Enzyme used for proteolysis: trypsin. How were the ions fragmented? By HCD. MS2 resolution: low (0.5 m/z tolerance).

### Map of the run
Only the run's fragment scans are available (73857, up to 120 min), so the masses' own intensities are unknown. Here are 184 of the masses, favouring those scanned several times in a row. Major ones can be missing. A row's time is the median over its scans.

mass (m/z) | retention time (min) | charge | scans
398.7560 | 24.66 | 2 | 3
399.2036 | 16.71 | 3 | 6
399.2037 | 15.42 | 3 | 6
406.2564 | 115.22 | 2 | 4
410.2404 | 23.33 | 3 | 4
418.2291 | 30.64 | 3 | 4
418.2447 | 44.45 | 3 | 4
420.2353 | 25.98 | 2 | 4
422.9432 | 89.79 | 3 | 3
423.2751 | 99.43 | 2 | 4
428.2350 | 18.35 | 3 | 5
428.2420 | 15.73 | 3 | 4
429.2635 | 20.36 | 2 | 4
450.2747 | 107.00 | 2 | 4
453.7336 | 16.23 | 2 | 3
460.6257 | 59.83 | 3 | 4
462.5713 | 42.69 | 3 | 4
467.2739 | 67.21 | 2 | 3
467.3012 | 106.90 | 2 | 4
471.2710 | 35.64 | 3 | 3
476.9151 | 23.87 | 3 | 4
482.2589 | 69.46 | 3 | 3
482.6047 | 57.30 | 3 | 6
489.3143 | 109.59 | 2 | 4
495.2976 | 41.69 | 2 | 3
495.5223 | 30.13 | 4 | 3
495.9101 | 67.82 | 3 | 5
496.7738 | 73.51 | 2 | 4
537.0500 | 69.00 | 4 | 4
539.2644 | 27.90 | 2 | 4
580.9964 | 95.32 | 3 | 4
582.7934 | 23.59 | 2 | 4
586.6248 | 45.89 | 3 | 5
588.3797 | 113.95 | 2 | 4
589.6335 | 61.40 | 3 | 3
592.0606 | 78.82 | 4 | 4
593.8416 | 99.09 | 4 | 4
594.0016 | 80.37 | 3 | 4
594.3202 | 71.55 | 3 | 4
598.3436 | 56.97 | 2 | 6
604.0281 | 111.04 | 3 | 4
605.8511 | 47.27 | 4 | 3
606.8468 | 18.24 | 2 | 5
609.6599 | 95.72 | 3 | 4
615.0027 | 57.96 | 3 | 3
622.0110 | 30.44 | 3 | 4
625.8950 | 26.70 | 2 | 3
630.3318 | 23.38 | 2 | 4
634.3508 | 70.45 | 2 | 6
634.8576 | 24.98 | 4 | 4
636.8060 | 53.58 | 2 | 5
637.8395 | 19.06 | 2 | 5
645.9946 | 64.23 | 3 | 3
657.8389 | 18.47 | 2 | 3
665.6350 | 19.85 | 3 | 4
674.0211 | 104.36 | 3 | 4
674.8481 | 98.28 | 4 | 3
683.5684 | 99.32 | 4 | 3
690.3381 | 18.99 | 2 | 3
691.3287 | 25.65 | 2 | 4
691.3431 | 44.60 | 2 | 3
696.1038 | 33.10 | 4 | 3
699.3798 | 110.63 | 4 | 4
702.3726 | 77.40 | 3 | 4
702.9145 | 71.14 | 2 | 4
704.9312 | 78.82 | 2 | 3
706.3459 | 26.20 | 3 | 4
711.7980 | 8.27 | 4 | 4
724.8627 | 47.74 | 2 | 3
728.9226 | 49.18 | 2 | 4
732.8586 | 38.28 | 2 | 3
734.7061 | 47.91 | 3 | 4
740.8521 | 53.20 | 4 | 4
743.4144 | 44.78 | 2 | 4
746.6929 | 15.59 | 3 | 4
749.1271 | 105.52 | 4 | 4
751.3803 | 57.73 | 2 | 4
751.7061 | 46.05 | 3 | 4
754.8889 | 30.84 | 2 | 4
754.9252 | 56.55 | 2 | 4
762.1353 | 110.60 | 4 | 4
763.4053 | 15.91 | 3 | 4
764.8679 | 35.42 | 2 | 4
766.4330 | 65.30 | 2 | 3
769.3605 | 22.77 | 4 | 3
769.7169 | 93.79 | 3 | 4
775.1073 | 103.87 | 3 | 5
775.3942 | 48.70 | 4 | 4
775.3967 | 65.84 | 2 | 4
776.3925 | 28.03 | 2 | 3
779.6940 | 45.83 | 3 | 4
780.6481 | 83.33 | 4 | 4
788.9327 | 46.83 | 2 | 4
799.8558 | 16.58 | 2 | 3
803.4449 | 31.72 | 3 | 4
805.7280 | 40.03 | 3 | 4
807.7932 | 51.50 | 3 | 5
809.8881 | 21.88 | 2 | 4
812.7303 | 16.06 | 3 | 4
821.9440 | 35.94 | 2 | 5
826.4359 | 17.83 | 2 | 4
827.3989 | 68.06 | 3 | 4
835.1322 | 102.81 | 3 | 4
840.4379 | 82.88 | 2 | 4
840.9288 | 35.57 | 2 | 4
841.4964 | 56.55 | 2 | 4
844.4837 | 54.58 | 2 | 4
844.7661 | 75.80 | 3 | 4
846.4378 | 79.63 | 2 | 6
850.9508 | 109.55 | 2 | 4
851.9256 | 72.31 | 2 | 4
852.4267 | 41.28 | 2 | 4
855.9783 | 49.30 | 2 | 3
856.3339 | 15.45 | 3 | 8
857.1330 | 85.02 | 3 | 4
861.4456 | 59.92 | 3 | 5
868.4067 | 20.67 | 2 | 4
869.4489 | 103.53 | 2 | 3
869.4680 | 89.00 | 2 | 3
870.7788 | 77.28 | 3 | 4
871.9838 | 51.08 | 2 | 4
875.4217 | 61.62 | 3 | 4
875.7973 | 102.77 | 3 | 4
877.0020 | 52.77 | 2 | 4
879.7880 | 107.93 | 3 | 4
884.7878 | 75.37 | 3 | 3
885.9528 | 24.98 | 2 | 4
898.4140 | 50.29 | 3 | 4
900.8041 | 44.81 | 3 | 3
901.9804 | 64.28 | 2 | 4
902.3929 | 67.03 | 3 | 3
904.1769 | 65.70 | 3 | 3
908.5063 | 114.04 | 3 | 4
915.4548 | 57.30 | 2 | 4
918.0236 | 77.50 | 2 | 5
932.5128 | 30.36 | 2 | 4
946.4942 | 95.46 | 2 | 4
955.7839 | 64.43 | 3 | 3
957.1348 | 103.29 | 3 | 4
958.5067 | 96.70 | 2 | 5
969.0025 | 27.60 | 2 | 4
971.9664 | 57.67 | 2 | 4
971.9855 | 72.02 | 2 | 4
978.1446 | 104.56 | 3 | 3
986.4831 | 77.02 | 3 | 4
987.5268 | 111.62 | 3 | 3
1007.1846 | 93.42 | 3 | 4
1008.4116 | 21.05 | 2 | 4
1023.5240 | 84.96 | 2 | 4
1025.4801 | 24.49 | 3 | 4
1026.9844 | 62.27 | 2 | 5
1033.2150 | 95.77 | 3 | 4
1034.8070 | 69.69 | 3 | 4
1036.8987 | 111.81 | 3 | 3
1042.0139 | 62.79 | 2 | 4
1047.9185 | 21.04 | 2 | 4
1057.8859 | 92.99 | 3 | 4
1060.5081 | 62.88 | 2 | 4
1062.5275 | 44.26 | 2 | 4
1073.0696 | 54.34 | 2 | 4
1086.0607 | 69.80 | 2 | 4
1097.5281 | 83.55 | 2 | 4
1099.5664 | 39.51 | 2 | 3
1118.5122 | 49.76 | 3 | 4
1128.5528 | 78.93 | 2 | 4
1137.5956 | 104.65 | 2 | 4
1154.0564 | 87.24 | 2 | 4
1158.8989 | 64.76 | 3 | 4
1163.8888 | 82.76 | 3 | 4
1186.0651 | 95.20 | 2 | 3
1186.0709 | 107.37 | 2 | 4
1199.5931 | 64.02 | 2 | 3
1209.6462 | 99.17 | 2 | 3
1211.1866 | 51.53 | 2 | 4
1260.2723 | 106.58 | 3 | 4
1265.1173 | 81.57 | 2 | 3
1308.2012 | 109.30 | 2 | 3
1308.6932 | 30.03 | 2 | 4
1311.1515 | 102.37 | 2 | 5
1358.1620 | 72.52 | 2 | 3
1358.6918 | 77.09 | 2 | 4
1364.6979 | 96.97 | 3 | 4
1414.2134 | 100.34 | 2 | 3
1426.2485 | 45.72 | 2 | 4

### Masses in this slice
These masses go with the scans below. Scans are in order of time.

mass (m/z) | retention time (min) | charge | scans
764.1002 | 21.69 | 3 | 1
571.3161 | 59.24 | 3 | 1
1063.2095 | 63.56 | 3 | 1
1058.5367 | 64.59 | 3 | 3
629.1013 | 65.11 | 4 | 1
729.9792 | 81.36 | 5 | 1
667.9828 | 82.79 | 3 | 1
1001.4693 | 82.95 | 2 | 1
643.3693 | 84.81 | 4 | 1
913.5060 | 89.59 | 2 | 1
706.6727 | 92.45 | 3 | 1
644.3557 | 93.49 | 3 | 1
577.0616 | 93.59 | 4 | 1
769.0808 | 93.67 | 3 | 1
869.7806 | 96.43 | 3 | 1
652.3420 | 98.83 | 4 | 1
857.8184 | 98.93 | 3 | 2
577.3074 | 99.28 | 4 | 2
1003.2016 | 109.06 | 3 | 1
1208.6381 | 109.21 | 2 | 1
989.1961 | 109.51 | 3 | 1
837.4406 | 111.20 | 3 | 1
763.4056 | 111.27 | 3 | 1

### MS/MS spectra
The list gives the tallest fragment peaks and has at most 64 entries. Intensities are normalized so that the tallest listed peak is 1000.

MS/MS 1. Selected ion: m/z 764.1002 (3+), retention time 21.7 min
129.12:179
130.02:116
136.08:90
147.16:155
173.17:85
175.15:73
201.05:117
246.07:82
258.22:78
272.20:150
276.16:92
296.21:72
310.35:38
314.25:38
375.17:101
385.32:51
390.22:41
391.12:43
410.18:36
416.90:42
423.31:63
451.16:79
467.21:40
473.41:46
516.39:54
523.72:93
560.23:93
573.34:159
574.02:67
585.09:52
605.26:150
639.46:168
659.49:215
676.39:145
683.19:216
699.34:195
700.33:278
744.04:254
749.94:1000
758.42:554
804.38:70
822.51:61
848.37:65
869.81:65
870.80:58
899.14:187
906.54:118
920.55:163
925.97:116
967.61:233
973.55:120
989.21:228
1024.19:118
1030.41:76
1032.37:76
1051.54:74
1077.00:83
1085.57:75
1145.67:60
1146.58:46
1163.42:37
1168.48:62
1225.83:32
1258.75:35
Potential peptides: {"VTIHTARPGIVIGK(carb)KGEDVEK": 0.85}
Fragment assignments:
ion	m/z
y1-H2O	129.12
y1	147.16
a2	173.17
b2	201.05
y2-H2O	258.22
y2	276.16
b3-H2O	296.21
y5 2+	310.35
b3	314.25
y3	375.17
b7 2+	390.22
a4	423.31
b4	451.16
b9 2+	467.21
b10 2+	523.72
y10 2+ or b11 2+	573.34
b6-H2O	605.26
b18 3+	639.46
y6	676.39
b14 2+	744.04
prec-H2O 3+	758.42
y7	804.38
y17 2+	920.55
y18 2+	989.21
y9	1032.37
b12	1258.75

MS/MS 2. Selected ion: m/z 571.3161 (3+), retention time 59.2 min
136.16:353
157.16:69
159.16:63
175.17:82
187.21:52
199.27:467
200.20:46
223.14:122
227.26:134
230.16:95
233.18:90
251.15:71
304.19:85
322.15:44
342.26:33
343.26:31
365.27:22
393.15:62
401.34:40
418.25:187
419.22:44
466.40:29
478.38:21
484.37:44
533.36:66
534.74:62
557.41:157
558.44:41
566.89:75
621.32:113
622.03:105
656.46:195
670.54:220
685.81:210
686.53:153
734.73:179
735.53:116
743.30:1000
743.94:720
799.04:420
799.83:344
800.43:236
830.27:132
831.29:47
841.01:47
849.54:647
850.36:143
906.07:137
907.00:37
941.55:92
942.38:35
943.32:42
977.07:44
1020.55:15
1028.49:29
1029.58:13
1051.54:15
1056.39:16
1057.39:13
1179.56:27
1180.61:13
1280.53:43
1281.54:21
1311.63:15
Potential peptides: {"LLDEGRAGEN(deam)VGVLLR": 0.90}
Fragment assignments:
ion	m/z
y1-H2O	157.16
y1	175.17
a2	199.27
b2	227.26
b3	342.26
y3	401.34
y5	557.41
y5 iso1	558.44
y12 2+	621.32
y6 or b13 2+	656.46
y13 2+	685.81
y14-H2O 2+ or y14-NH3 2+	734.73
y14 2+	743.30
b9	941.55
b9 iso1	942.38
y10	1028.49
y10 iso1	1029.58
b10	1056.39
b10 iso1	1057.39
b13	1311.63

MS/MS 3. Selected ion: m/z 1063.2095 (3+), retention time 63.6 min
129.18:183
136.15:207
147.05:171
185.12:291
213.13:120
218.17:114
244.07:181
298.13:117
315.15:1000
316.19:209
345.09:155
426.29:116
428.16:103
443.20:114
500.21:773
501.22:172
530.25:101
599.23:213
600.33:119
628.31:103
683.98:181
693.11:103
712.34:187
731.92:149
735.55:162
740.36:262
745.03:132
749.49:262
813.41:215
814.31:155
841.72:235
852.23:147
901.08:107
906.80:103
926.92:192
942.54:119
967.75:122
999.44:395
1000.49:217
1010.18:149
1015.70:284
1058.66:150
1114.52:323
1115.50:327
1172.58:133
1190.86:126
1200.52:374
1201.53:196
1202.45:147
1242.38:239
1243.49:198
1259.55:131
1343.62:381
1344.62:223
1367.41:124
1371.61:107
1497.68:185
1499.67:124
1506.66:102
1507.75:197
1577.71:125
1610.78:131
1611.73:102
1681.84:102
Potential peptides: {"VLENAE(me)GDRTTPSIIAYTQDGETLVGQPAK": 0.35, "VLE(me)NAEGDRTTPSIIAYTQDGETLVGQPAK": 0.35, "VLENAEGD(me)RTTPSIIAYTQDGETLVGQPAK": 0.10}
Fragment assignments for the first candidate:
ion	m/z
immonium Y	136.15
y1	147.05
a2	185.12
b2	213.13
y2	218.17
y3-NH3	298.13
y3	315.15
a4	428.16
y4	443.20
y5	500.21
y5 iso1	501.22
y6	599.23
b13 2+	693.11
y7	712.34
b14 2+	749.49
y8	813.41
b16 2+	841.72
y9	942.54
y10	999.44
y10 iso1	1000.49
y11	1114.52
b11	1200.52
b11 iso1	1201.53
y24 2+	1259.55
y13	1343.62
b14	1497.68
y14	1506.66
y15	1577.71
b15	1610.78
b15 iso1	1611.73
b16	1681.84

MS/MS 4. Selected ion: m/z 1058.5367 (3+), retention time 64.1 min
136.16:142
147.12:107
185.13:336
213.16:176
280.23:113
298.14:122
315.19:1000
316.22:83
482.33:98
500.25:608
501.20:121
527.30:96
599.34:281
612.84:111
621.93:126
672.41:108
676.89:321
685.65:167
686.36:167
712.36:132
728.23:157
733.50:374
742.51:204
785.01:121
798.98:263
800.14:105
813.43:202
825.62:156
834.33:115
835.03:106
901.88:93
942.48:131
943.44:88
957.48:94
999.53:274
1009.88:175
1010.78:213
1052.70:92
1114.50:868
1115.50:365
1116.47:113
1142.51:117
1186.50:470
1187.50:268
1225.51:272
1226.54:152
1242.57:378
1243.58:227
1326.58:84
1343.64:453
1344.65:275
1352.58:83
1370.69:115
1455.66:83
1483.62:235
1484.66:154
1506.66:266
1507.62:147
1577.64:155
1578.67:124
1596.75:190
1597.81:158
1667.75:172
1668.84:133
Potential peptides: {"VLENAEGDRTTPSIIAYTQDGETLVGQPAK": 0.99}
Fragment assignments:
ion	m/z
immonium Y	136.16
y1	147.12
a2	185.13
b2	213.16
y3-NH3	298.14
y3	315.19
y5	500.25
y5 iso1	501.20
b5	527.30
y6	599.34
y12 2+	621.93
y13 2+	672.41
b13-H2O 2+	676.89
y7	712.36
b14-H2O 2+	733.50
b14 2+	742.51
b15 2+	798.98
y8	813.43
b16-H2O 2+	825.62
b16 2+ or y24-H2O 3+	834.33
y9	942.48
y9 iso1	943.44
b18-H2O 2+	957.48
y10	999.53
prec-H2O 3+	1052.70
y11	1114.50
y11 iso1	1115.50
b11	1186.50
b11 iso1	1187.50
y12-NH3	1225.51
y12-NH3 iso1	1226.54
y12	1242.57
y12 iso1	1243.58
y13-NH3	1326.58
y13	1343.64
y13 iso1	1344.65
b13-H2O	1352.58
b13	1370.69
a14	1455.66
b14	1483.62
b14 iso1	1484.66
y14	1506.66
y14 iso1	1507.62
y15	1577.64
y15 iso1	1578.67
b15	1596.75
b15 iso1	1597.81
b16	1667.75
b16 iso1	1668.84

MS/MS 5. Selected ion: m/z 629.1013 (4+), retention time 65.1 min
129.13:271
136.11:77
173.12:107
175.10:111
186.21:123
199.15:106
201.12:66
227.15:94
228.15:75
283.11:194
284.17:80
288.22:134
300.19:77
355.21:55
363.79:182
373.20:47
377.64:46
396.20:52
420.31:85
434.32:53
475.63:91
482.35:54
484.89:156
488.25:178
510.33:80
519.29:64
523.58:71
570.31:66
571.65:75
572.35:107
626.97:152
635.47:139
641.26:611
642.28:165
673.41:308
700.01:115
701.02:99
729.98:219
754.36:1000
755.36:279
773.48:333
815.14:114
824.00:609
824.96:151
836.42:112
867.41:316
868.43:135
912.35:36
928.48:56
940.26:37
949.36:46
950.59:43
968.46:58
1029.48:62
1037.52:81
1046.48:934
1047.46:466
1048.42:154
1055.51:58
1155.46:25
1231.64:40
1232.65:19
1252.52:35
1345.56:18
Potential peptides: no confident match

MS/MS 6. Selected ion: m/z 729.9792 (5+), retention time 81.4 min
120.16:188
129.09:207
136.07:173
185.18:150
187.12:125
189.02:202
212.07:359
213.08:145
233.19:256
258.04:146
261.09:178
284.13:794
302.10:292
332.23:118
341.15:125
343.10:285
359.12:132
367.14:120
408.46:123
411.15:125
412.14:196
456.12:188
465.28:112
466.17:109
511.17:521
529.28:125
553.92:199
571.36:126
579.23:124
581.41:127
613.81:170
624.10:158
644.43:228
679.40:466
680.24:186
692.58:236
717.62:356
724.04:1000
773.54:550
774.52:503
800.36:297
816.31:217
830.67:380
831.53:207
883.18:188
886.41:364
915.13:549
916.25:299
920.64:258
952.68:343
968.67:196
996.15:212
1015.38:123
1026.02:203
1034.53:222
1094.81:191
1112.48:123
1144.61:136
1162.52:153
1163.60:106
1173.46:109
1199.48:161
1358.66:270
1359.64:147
Potential peptides: {"STIFPNMIGLTIAVHN(deam)GRQHVPVFVTDEMVGHK": 0.80, "STIFPNMIGLTIAVHNGRQ(deam)HVPVFVTDEMVGHK": 0.05}
Fragment assignments for the first candidate:
ion	m/z
immonium F	120.16
y1-H2O	129.09
b2	189.02
y2	284.13
b3	302.10
y3	341.15
y5	571.36
b8-H2O	886.41
y25 3+	915.13
y26 3+	952.68
y17 2+	968.67
y9	1015.38
y18 2+ or b28 3+	1026.02
y28 3+	1034.53
y19 2+ or b20 2+	1094.81
y10	1162.52
y10 iso1	1163.60
y12	1358.66

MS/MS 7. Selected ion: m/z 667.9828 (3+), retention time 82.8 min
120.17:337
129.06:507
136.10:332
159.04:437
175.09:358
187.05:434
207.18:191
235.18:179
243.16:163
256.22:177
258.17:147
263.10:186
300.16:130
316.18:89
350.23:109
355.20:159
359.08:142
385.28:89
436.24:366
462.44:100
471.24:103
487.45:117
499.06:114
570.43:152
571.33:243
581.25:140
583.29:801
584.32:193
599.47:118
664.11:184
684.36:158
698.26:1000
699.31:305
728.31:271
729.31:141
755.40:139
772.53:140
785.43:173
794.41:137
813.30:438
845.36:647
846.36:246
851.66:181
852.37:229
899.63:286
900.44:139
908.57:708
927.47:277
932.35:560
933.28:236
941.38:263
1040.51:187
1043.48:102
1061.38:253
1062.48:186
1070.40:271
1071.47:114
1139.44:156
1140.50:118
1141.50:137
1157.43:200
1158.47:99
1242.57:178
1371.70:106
Potential peptides: {"GELDRIEQESFDFFNR": 0.99}
Fragment assignments:
ion	m/z
immonium F	120.17
a2	159.04
y1	175.09
b2	187.05
b3	300.16
y3	436.24
b8 2+	471.24
b10-H2O 2+	570.43
b5	571.33
y4	583.29
y4 iso1	584.32
b6	684.36
y5	698.26
y5 iso1	699.31
y12-H2O 2+ or a7	785.43
y12 2+	794.41
b7	813.30
y6	845.36
y6 iso1	846.36
y13 2+	852.37
y14 2+	908.57
y7	932.35
y7 iso1	933.28
b8	941.38
y8	1061.38
y8 iso1	1062.48
b9	1070.40
b9 iso1	1071.47
b10-H2O	1139.44
b10-H2O iso1	1140.50
b10	1157.43
b10 iso1	1158.47

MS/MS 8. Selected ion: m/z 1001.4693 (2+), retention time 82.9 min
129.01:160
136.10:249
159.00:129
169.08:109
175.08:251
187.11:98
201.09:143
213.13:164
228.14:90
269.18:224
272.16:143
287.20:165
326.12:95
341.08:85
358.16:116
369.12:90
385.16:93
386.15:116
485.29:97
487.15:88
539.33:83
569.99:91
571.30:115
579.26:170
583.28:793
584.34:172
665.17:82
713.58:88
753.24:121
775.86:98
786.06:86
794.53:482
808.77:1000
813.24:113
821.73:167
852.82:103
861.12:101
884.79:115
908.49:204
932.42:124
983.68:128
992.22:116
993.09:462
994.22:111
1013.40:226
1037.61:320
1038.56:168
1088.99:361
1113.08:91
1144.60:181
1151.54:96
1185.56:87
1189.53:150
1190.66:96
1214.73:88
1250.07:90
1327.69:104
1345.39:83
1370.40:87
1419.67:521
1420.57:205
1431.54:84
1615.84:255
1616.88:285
Same neutral mass as scan 7, at another charge and at about the same time. The peaks in common include scan 7's b2, b5, b7, y1, y4, y7, y12 2+ and y14 2+.
Potential peptides: {"GELDRIEQESFDFFNR": 0.99}
Fragment assignments:
ion	m/z
a2	159.00
b2-H2O	169.08
y1	175.08
b2	187.11
a3 or y2-NH3	272.16
b5	571.30
y4	583.28
y4 iso1	584.34
y12 2+	794.53
b7	813.24
y14 2+	908.49
y7	932.42
y9	1189.53
y9 iso1	1190.66
b12	1419.67
b12 iso1	1420.57
y11	1431.54

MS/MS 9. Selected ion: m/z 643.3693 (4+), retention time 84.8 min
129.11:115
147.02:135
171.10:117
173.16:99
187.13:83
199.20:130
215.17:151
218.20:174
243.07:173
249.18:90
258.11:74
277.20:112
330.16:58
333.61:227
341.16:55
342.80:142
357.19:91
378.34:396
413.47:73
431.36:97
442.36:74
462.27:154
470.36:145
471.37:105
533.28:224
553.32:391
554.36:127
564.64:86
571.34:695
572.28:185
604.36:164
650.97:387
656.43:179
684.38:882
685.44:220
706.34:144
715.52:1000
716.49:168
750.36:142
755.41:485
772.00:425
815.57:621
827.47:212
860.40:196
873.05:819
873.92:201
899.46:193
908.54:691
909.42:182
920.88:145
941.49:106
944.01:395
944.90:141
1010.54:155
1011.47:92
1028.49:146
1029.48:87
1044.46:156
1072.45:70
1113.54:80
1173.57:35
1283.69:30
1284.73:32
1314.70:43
Potential peptides: no peptide assigned

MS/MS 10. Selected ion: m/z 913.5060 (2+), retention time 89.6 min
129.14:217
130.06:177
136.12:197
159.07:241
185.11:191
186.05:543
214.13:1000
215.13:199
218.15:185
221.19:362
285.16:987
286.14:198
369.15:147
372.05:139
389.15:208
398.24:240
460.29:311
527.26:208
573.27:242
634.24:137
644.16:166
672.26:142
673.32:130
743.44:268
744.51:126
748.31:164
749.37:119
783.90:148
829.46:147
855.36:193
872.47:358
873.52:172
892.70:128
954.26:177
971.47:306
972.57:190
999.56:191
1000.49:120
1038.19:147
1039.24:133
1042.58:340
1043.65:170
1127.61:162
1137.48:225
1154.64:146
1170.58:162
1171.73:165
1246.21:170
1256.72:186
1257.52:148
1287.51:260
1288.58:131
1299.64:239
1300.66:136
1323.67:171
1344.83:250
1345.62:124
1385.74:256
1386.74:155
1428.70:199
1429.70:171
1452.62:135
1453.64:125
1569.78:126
Potential peptides: {"NVALEEQAVEAVLAK(carb)AK": 0.90}
Fragment assignments:
ion	m/z
y1-H2O	129.14
a2	186.05
b2	214.13
y2	218.15
b3	285.16
y3	389.15
b4	398.24
y4	460.29
b5	527.26
y5	573.27
y6	672.26
y7	743.44
y7 iso1	744.51
b8	855.36
y8	872.47
y8 iso1	873.52
y9	971.47
y9 iso1	972.57
y10	1042.58
y10 iso1	1043.65
b11-NH3	1137.48
b11	1154.64
y11	1170.58
y12	1299.64
y12 iso1	1300.66
y13	1428.70
y13 iso1	1429.70

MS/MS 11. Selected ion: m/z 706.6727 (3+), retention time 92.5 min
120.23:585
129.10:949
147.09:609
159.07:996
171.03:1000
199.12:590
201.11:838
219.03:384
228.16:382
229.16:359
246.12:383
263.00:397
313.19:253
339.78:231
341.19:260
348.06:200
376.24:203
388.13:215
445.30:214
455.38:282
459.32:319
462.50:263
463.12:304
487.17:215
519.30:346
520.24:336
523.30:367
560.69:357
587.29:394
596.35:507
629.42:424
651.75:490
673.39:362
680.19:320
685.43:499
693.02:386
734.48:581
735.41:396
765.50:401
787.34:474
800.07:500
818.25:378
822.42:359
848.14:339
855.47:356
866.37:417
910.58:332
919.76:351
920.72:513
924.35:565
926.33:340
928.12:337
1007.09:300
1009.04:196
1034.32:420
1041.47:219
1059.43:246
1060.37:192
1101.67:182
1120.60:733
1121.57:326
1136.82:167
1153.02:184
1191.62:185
Potential peptides: {"DM(ox)QEMFEAPVHLELWVK": 0.98}
Fragment assignments:
ion	m/z
y1	147.09
immonium W	159.07
y2-H2O	228.16
y2	246.12
b2	263.00
y9 2+	560.69
y10 2+	596.35
y12 2+	734.48
y6 or b13 2+	787.34
y13 2+	800.07
y7	924.35
y9	1120.60
y9 iso1	1121.57
y10	1191.62

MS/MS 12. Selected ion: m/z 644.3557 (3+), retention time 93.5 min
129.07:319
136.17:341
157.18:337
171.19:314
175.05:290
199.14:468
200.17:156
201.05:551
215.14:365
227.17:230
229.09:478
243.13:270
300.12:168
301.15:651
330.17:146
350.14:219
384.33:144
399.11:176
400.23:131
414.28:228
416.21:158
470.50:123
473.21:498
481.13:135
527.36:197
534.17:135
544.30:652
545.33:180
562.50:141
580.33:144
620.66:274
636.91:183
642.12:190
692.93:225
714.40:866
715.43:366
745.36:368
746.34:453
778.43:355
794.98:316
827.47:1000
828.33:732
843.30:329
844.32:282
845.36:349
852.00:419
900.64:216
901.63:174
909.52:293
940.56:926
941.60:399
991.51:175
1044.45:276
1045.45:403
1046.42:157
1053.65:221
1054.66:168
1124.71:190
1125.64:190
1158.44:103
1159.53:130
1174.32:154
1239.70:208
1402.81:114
Potential peptides: {"LDNGEYDAIILAVAGLKR": 0.99}
Fragment assignments:
ion	m/z
immonium Y	136.17
y1	175.05
a2	201.05
b2	229.09
y8 2+ or y12 3+	414.28
y3	416.21
y4	473.21
y10 2+ or y5-NH3	527.36
y5	544.30
y5 iso1	545.33
y12 2+	620.66
y13-H2O 2+	692.93
y7	714.40
y7 iso1	715.43
y15 2+	794.98
y8	827.47
y16 2+	852.00
y17-H2O 2+	900.64
y17 2+	909.52
y9	940.56
y9 iso1	941.60
b9	991.51
y10	1053.65
y10 iso1	1054.66
y11	1124.71
y12	1239.70
y13	1402.81

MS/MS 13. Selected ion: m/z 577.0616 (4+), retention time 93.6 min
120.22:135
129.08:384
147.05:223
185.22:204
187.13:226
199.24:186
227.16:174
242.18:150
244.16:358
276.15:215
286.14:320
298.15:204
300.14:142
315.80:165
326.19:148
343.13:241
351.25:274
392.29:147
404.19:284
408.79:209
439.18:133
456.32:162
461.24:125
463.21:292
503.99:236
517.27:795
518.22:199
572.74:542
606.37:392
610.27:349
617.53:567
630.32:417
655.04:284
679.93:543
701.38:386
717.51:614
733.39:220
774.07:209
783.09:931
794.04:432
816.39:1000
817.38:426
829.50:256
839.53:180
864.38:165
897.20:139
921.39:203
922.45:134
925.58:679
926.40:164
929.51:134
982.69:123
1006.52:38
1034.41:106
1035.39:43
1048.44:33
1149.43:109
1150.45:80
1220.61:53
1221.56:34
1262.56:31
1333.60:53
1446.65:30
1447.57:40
Potential peptides: {"QDVLGDLMSRNFIDAIIKEK": 0.99}
Fragment assignments:
ion	m/z
y1-H2O	129.08
y1	147.05
b2	244.16
y2	276.15
y5 2+	315.80
b3	343.13
y6 2+	351.25
y3	404.19
y7 2+	408.79
b4-NH3	439.18
y4	517.27
y4 iso1	518.22
prec-H2O 4+	572.74
b11-H2O 2+	606.37
b6-H2O	610.27
y16 3+	617.53
y5	630.32
y17 3+	655.04
b12-H2O 2+	679.93
y6	701.38
y12 2+	717.51
y13-H2O 2+	774.07
y13 2+	783.09
b14-H2O 2+	794.04
y7	816.39
y7 iso1	817.38
b15-H2O 2+	829.50
y14 2+	839.53
y15 2+	897.20
y16 2+	925.58
y8	929.51
b18-H2O 2+	1006.52

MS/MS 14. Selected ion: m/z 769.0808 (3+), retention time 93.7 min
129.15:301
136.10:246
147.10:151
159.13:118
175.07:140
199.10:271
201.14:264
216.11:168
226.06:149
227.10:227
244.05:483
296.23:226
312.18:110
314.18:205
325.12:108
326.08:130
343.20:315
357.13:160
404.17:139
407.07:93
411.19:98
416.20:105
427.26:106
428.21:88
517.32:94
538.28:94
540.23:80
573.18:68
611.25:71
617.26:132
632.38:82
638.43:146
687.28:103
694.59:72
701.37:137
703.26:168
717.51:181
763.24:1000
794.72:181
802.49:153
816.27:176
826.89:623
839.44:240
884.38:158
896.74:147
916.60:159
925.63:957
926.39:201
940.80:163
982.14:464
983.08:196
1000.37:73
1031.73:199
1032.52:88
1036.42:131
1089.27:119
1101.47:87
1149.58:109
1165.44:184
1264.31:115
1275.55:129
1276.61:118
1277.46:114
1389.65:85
Same neutral mass as scan 13, in a different charge state and at about the same time. The peaks in common include that scan's y1, y3, y4, y6, y7, y12 2+, y14 2+ and y16 2+.
Potential peptides: {"QDVLGDLMSRNFIDAIIKEK": 0.99}
Fragment assignments:
ion	m/z
y1-H2O	129.15
y1	147.10
a2	216.11
b2-H2O	226.06
b2-NH3	227.10
b2	244.05
b3-H2O	325.12
b3-NH3	326.08
b3	343.20
y3	404.17
y4	517.32
b6-NH3	611.25
y6	701.37
y12 2+	717.51
prec-H2O 3+	763.24
y7	816.27
y14 2+	839.44
y16-H2O 2+	916.60
y16 2+	925.63
y17 2+	982.14
y18 2+	1031.73
y19 2+	1089.27

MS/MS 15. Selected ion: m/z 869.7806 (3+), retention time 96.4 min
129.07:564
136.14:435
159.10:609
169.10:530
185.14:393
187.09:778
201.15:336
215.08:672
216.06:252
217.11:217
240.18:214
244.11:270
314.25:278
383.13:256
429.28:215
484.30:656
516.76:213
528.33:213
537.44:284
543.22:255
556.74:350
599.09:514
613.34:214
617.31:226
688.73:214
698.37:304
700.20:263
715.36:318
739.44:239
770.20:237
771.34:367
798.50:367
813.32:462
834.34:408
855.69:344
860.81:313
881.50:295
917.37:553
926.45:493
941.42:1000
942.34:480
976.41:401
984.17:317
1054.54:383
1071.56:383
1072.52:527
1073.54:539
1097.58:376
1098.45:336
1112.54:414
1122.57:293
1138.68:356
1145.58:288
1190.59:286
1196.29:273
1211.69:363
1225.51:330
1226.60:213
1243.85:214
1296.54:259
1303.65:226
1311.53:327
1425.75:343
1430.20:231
Potential peptides: {"TDRIQALAGWIAEQIGADVN(deam)HATR": 0.95}
Fragment assignments:
ion	m/z
immonium W	159.10
b3 2+	187.09
b4 2+	244.11
y4	484.30
b10 2+	556.74
b11 2+	613.34
y6	698.37
y14-H2O 2+	739.44
b7	798.50
y7	813.32
b15 2+	834.34
b9	926.45
y9	941.42
y9 iso1	942.34
y10	1054.54
b10	1112.54
y22 2+	1196.29
b11	1225.51
b11 iso1	1226.60
b12	1296.54
y12	1311.53
b13	1425.75

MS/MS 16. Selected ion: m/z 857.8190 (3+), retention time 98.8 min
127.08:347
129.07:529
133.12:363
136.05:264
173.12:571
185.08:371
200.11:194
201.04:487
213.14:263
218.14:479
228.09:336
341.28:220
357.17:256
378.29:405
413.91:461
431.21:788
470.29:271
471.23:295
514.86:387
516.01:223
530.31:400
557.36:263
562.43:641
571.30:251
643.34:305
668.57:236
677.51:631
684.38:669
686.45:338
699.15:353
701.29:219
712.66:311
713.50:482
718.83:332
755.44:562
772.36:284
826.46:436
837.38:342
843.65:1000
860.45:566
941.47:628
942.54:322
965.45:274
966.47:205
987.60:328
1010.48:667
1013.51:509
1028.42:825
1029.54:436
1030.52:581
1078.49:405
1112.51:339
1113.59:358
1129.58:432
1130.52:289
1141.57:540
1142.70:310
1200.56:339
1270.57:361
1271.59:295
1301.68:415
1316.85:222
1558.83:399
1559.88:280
Potential peptides: {"RVTITIAADSIETAVK(carb)SELVNVAK": 0.90}
Fragment assignments:
ion	m/z
a1 or y1-H2O	129.07
y2-H2O	200.11
y2	218.14
a2	228.09
b3	357.17
b7 2+	378.29
b8 2+	413.91
y4	431.21
b4	470.29
b9 2+	471.23
b10 2+	514.86
y5	530.31
b5	571.30
y6	643.34
b6	684.38
b13 2+	686.45
y20 3+	701.29
b7	755.44
y7	772.36
b8	826.46
b9	941.47
b9 iso1	942.54
b18 2+	965.45
b10-H2O	1010.48
b10	1028.42
b10 iso1	1029.54
y9	1030.52
y10	1129.58
y10 iso1	1130.52
b11	1141.57
b11 iso1	1142.70
y11	1200.56
b12	1270.57
b12 iso1	1271.59
y12	1301.68

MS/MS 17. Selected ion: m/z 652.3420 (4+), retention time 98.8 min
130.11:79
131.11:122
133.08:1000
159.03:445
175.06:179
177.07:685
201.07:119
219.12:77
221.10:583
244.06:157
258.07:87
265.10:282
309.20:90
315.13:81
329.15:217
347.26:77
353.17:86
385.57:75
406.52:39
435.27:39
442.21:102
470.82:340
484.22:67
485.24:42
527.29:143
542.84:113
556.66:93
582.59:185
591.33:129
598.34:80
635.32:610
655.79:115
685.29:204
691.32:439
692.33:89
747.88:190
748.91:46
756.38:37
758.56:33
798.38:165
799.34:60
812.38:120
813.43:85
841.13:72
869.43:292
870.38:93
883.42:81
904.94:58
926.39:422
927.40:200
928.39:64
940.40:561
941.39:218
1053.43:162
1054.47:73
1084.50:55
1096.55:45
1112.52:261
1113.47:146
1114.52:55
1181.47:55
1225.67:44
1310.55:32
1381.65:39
Against scan 15, this peptide measures about 0.98 Da lighter. Recurring here: that scan's b4 2+, b7, b9, b10, b10 2+, b11 and y4.
Potential peptides: {"TDRIQALAGWIAEQIGADVNHATR": 0.99}
Fragment assignments:
ion	m/z
immonium W	159.03
y1	175.06
b4 2+	244.06
y2-H2O	258.07
y3-H2O	329.15
y3	347.26
b8 2+	435.27
y8 2+	442.21
y9 2+	470.82
y4	484.22
y10 2+	527.29
b10 2+	556.66
y11 2+	591.33
y5	598.34
y12 2+	655.79
b6	685.29
y13 2+	691.32
y14 2+	747.88
b7	798.38
b7 iso1	799.34
y7	812.38
y15 2+	841.13
b8 or y16 2+	869.43
y8	883.42
y17 2+	904.94
b9	926.39
b9 iso1	927.40
y9	940.40
y9 iso1	941.39
y10	1053.43
y10 iso1	1054.47
a10	1084.50
b10	1112.52
b10 iso1	1113.47
y11	1181.47
b11	1225.67
y12	1310.55
y13	1381.65

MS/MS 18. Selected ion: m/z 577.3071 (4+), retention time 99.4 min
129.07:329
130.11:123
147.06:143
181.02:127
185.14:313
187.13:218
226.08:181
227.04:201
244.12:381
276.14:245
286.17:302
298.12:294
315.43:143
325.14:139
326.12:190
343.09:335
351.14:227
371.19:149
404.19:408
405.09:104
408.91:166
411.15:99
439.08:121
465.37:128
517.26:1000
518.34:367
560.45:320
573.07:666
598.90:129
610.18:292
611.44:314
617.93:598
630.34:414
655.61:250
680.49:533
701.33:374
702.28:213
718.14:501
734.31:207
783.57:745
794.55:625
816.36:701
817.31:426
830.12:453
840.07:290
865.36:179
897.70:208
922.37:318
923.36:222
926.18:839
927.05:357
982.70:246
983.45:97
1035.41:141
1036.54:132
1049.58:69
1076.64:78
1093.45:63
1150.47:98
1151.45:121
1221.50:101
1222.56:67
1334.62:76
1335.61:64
Against scan 14, this peptide measures about 0.98 Da heavier. The peaks in common include scan 14's b2, b3, y1, y3, y4, y6 and y7.
Potential peptides: {"QDVLGDLMSRN(deam)FIDAIIKEK": 0.90}
Fragment assignments:
ion	m/z
y1-H2O	129.07
y1	147.06
b2-H2O	226.08
b2-NH3	227.04
b2	244.12
y2	276.14
b3-H2O	325.14
b3-NH3	326.12
b3	343.09
y6 2+	351.14
b7 2+	371.19
y3	404.19
y3 iso1	405.09
y7 2+	408.91
b4-NH3	439.08
y8 2+	465.37
y4	517.26
y4 iso1	518.34
y14 3+	560.45
prec-H2O 4+	573.07
y15 3+	598.90
b6-H2O	610.18
y16 3+	617.93
y5	630.34
y17 3+	655.61
b12-H2O 2+	680.49
y6	701.33
y6 iso1	702.28
y12 2+	718.14
y13 2+	783.57
b14-H2O 2+	794.55
y7	816.36
y7 iso1	817.31
y14 2+	840.07
y15 2+	897.70
y16 2+	926.18
y17 2+	982.70
y9	1076.64

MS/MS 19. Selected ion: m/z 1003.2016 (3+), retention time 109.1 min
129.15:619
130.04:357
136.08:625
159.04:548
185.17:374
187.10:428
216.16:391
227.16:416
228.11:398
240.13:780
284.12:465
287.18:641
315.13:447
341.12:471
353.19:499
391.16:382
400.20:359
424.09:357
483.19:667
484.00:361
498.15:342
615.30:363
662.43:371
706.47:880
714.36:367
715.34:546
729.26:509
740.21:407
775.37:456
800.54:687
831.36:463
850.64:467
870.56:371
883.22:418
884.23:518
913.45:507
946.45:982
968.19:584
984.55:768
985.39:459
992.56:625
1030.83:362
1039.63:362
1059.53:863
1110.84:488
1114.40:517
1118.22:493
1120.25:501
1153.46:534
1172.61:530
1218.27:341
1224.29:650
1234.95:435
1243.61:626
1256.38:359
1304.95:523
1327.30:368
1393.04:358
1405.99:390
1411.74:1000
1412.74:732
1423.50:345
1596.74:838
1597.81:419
Potential peptides: {"SQAIEGLVK(carb)ANDIDVPAALIDSEIDVLR": 0.35}
Fragment assignments:
ion	m/z
b2	216.16
b3	287.18
b4	400.20
y5	615.30
y13 2+	706.47
y7	831.36
b17 2+	883.22
y8	946.45
y18 2+	984.55
y9	1059.53
y10	1172.61
y11	1243.61
y24 2+	1304.95
y13	1411.74
y13 iso1	1412.74
b15	1596.74
b15 iso1	1597.81

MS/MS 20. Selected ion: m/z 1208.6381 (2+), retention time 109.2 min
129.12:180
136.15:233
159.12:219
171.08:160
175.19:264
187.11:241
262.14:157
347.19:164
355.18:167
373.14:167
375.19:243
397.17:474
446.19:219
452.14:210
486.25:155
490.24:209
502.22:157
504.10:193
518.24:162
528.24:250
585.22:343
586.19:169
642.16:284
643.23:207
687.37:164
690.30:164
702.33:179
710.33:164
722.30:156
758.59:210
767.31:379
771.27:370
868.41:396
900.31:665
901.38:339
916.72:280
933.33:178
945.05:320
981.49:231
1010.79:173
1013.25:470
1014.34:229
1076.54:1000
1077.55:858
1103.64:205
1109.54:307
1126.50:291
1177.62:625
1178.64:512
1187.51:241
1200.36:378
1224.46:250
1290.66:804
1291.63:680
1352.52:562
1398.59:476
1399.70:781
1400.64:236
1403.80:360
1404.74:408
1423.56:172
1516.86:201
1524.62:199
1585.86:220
Potential peptides: {"(pyro)-QVWMGGEELILTPKEYALLSR": 0.99}
Fragment assignments:
ion	m/z
immonium Y	136.15
immonium W	159.12
y1	175.19
y2	262.14
y3	375.19
b3	397.17
b4	528.24
b5	585.22
b5 iso1	586.19
b6	642.16
y12 2+	702.33
y6	722.30
b7	771.27
b8	900.31
b8 iso1	901.38
y16 2+	916.72
y17 2+	945.05
y18 2+	1010.79
b9	1013.25
b9 iso1	1014.34
y9	1076.54
y9 iso1	1077.55
y19 2+	1103.64
b10	1126.50
y10	1177.62
y10 iso1	1178.64
y11	1290.66
y11 iso1	1291.63
y12	1403.80
y13	1516.86

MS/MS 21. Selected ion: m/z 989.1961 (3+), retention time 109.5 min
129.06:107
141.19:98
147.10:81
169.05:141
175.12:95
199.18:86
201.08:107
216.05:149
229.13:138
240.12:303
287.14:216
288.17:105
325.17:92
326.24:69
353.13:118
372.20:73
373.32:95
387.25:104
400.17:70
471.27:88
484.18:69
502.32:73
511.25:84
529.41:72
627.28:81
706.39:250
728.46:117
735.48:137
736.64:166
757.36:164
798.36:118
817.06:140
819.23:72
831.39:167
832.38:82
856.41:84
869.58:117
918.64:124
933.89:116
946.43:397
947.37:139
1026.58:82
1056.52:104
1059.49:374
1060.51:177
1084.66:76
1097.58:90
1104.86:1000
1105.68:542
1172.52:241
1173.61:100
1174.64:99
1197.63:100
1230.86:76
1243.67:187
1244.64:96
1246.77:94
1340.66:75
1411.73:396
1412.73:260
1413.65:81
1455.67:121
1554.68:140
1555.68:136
Potential peptides: {"SQAIEGLVKAN(deam)DIDVPAALIDSEIDVLR": 0.90}
Fragment assignments:
ion	m/z
y1	175.12
b2	216.05
b3	287.14
y2	288.17
a4	372.20
y3	387.25
b4	400.17
y4-H2O	484.18
y4	502.32
b5-H2O	511.25
b5	529.41
y13 2+	706.39
b14 2+	728.46
b8	798.36
y7	831.39
y7 iso1	832.38
y24 3+	856.41
y17-H2O 2+	918.64
y8	946.43
y8 iso1	947.37
y9	1059.49
y9 iso1	1060.51
y20 2+	1084.66
y10	1172.52
y10 iso1	1173.61
y11	1243.67
y11 iso1	1244.64
b13	1340.66
y13	1411.73
y13 iso1	1412.73
b14	1455.67
b15	1554.68
b15 iso1	1555.68

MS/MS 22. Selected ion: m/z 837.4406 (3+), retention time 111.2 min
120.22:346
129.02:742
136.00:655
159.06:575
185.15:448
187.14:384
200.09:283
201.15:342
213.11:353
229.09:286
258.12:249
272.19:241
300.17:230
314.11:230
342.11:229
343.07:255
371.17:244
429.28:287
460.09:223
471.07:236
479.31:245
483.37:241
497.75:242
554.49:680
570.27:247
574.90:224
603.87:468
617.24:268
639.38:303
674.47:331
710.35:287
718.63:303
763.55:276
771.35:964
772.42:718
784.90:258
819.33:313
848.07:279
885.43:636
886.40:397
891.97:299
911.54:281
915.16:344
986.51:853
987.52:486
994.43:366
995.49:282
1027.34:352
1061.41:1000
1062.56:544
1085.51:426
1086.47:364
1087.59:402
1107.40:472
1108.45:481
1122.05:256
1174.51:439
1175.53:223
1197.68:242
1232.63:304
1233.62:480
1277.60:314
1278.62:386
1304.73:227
Potential peptides: {"LTRAEYEMLVAFVTNPGEILSR at M+1": 0.20, "LTRAEYEMLVAFVTN(deam)PGEILSR": 0.20}
Fragment assignments for the first candidate:
ion	m/z
immonium F	120.22
immonium Y	136.00
a2	187.14
b3	371.17
b8 2+	497.75
b9 2+	554.49
b10 2+	603.87
y5 or y11 2+	617.24
b11 2+	639.38
y6	674.47
y7	771.35
y8	885.43
y8 iso1	886.40
y9	986.51
y9 iso1	987.52
b8	994.43
b8 iso1	995.49
y10	1085.51
y10 iso1	1086.47
b9	1107.40
y11	1232.63
b11	1277.60

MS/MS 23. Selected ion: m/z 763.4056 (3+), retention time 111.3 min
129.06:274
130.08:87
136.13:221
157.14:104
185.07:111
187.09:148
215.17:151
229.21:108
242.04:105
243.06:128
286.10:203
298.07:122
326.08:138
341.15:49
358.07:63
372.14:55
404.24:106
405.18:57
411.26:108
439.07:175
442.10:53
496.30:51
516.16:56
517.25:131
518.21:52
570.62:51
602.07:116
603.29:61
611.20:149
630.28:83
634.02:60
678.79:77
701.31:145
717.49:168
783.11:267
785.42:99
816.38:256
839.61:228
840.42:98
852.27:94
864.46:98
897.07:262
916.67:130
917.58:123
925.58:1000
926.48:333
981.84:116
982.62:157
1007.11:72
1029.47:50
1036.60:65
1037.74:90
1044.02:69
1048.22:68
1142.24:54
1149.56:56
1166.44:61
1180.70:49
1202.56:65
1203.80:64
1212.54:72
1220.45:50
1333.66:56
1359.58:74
Against scan 13, this peptide measures about 17.02 Da lighter. Recurring here: that scan's y5, y6, y7, y12 2+, y13 2+, y14 2+, y15 2+ and y16 2+. Shifted by that mass: scan 13's b3 to 326.08.
Potential peptides: {"(pyro)-QDVLGDLMSRNFIDAIIKEK": 0.99}
Fragment assignments:
ion	m/z
y1-H2O	129.06
a3	298.07
b3	326.08
y3	404.24
b4	439.07
b5	496.30
y4	517.25
y4 iso1	518.21
b6	611.20
y5	630.28
y6	701.31
y12 2+	717.49
y13 2+	783.11
b14-H2O 2+	785.42
y7	816.38
y14 2+	839.61
y15 2+	897.07
y16 2+	925.58
y17 2+	981.84
b18 2+	1007.11
b11	1212.54
b12	1359.58

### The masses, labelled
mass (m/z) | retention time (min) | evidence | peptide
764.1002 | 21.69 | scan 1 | VTIHTARPGIVIGK(carb)KGEDVEK
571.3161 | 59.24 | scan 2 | LLDEGRAGEN(deam)VGVLLR
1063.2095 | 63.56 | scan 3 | VLENAE(me)GDRTTPSIIAYTQDGETLVGQPAK (site uncertain)
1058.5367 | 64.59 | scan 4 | VLENAEGDRTTPSIIAYTQDGETLVGQPAK
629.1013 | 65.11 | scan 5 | unknown
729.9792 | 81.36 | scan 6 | STIFPNMIGLTIAVHN(deam)GRQHVPVFVTDEMVGHK (site uncertain)
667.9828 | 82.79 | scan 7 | GELDRIEQESFDFFNR
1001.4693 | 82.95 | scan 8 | GELDRIEQESFDFFNR
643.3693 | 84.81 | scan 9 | unknown
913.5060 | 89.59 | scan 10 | NVALEEQAVEAVLAK(carb)AK
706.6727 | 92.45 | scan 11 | DM(ox)QEMFEAPVHLELWVK
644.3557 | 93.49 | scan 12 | LDNGEYDAIILAVAGLKR
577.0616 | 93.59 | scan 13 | QDVLGDLMSRNFIDAIIKEK
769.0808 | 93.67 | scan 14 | QDVLGDLMSRNFIDAIIKEK
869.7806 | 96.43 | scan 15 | TDRIQALAGWIAEQIGADVN(deam)HATR
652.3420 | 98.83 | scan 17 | TDRIQALAGWIAEQIGADVNHATR
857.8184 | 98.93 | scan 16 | RVTITIAADSIETAVK(carb)SELVNVAK
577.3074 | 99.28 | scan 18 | QDVLGDLMSRN(deam)FIDAIIKEK
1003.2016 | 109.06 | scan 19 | SQAIEGLVK(carb)ANDIDVPAALIDSEIDVLR (only a guess)
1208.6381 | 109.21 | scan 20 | (pyro)-QVWMGGEELILTPKEYALLSR
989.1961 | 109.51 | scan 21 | SQAIEGLVKAN(deam)DIDVPAALIDSEIDVLR
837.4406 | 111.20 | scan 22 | LTRAEYEMLVAFVTNPGEILSR at M+1 (only a guess)
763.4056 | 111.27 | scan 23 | (pyro)-QDVLGDLMSRNFIDAIIKEK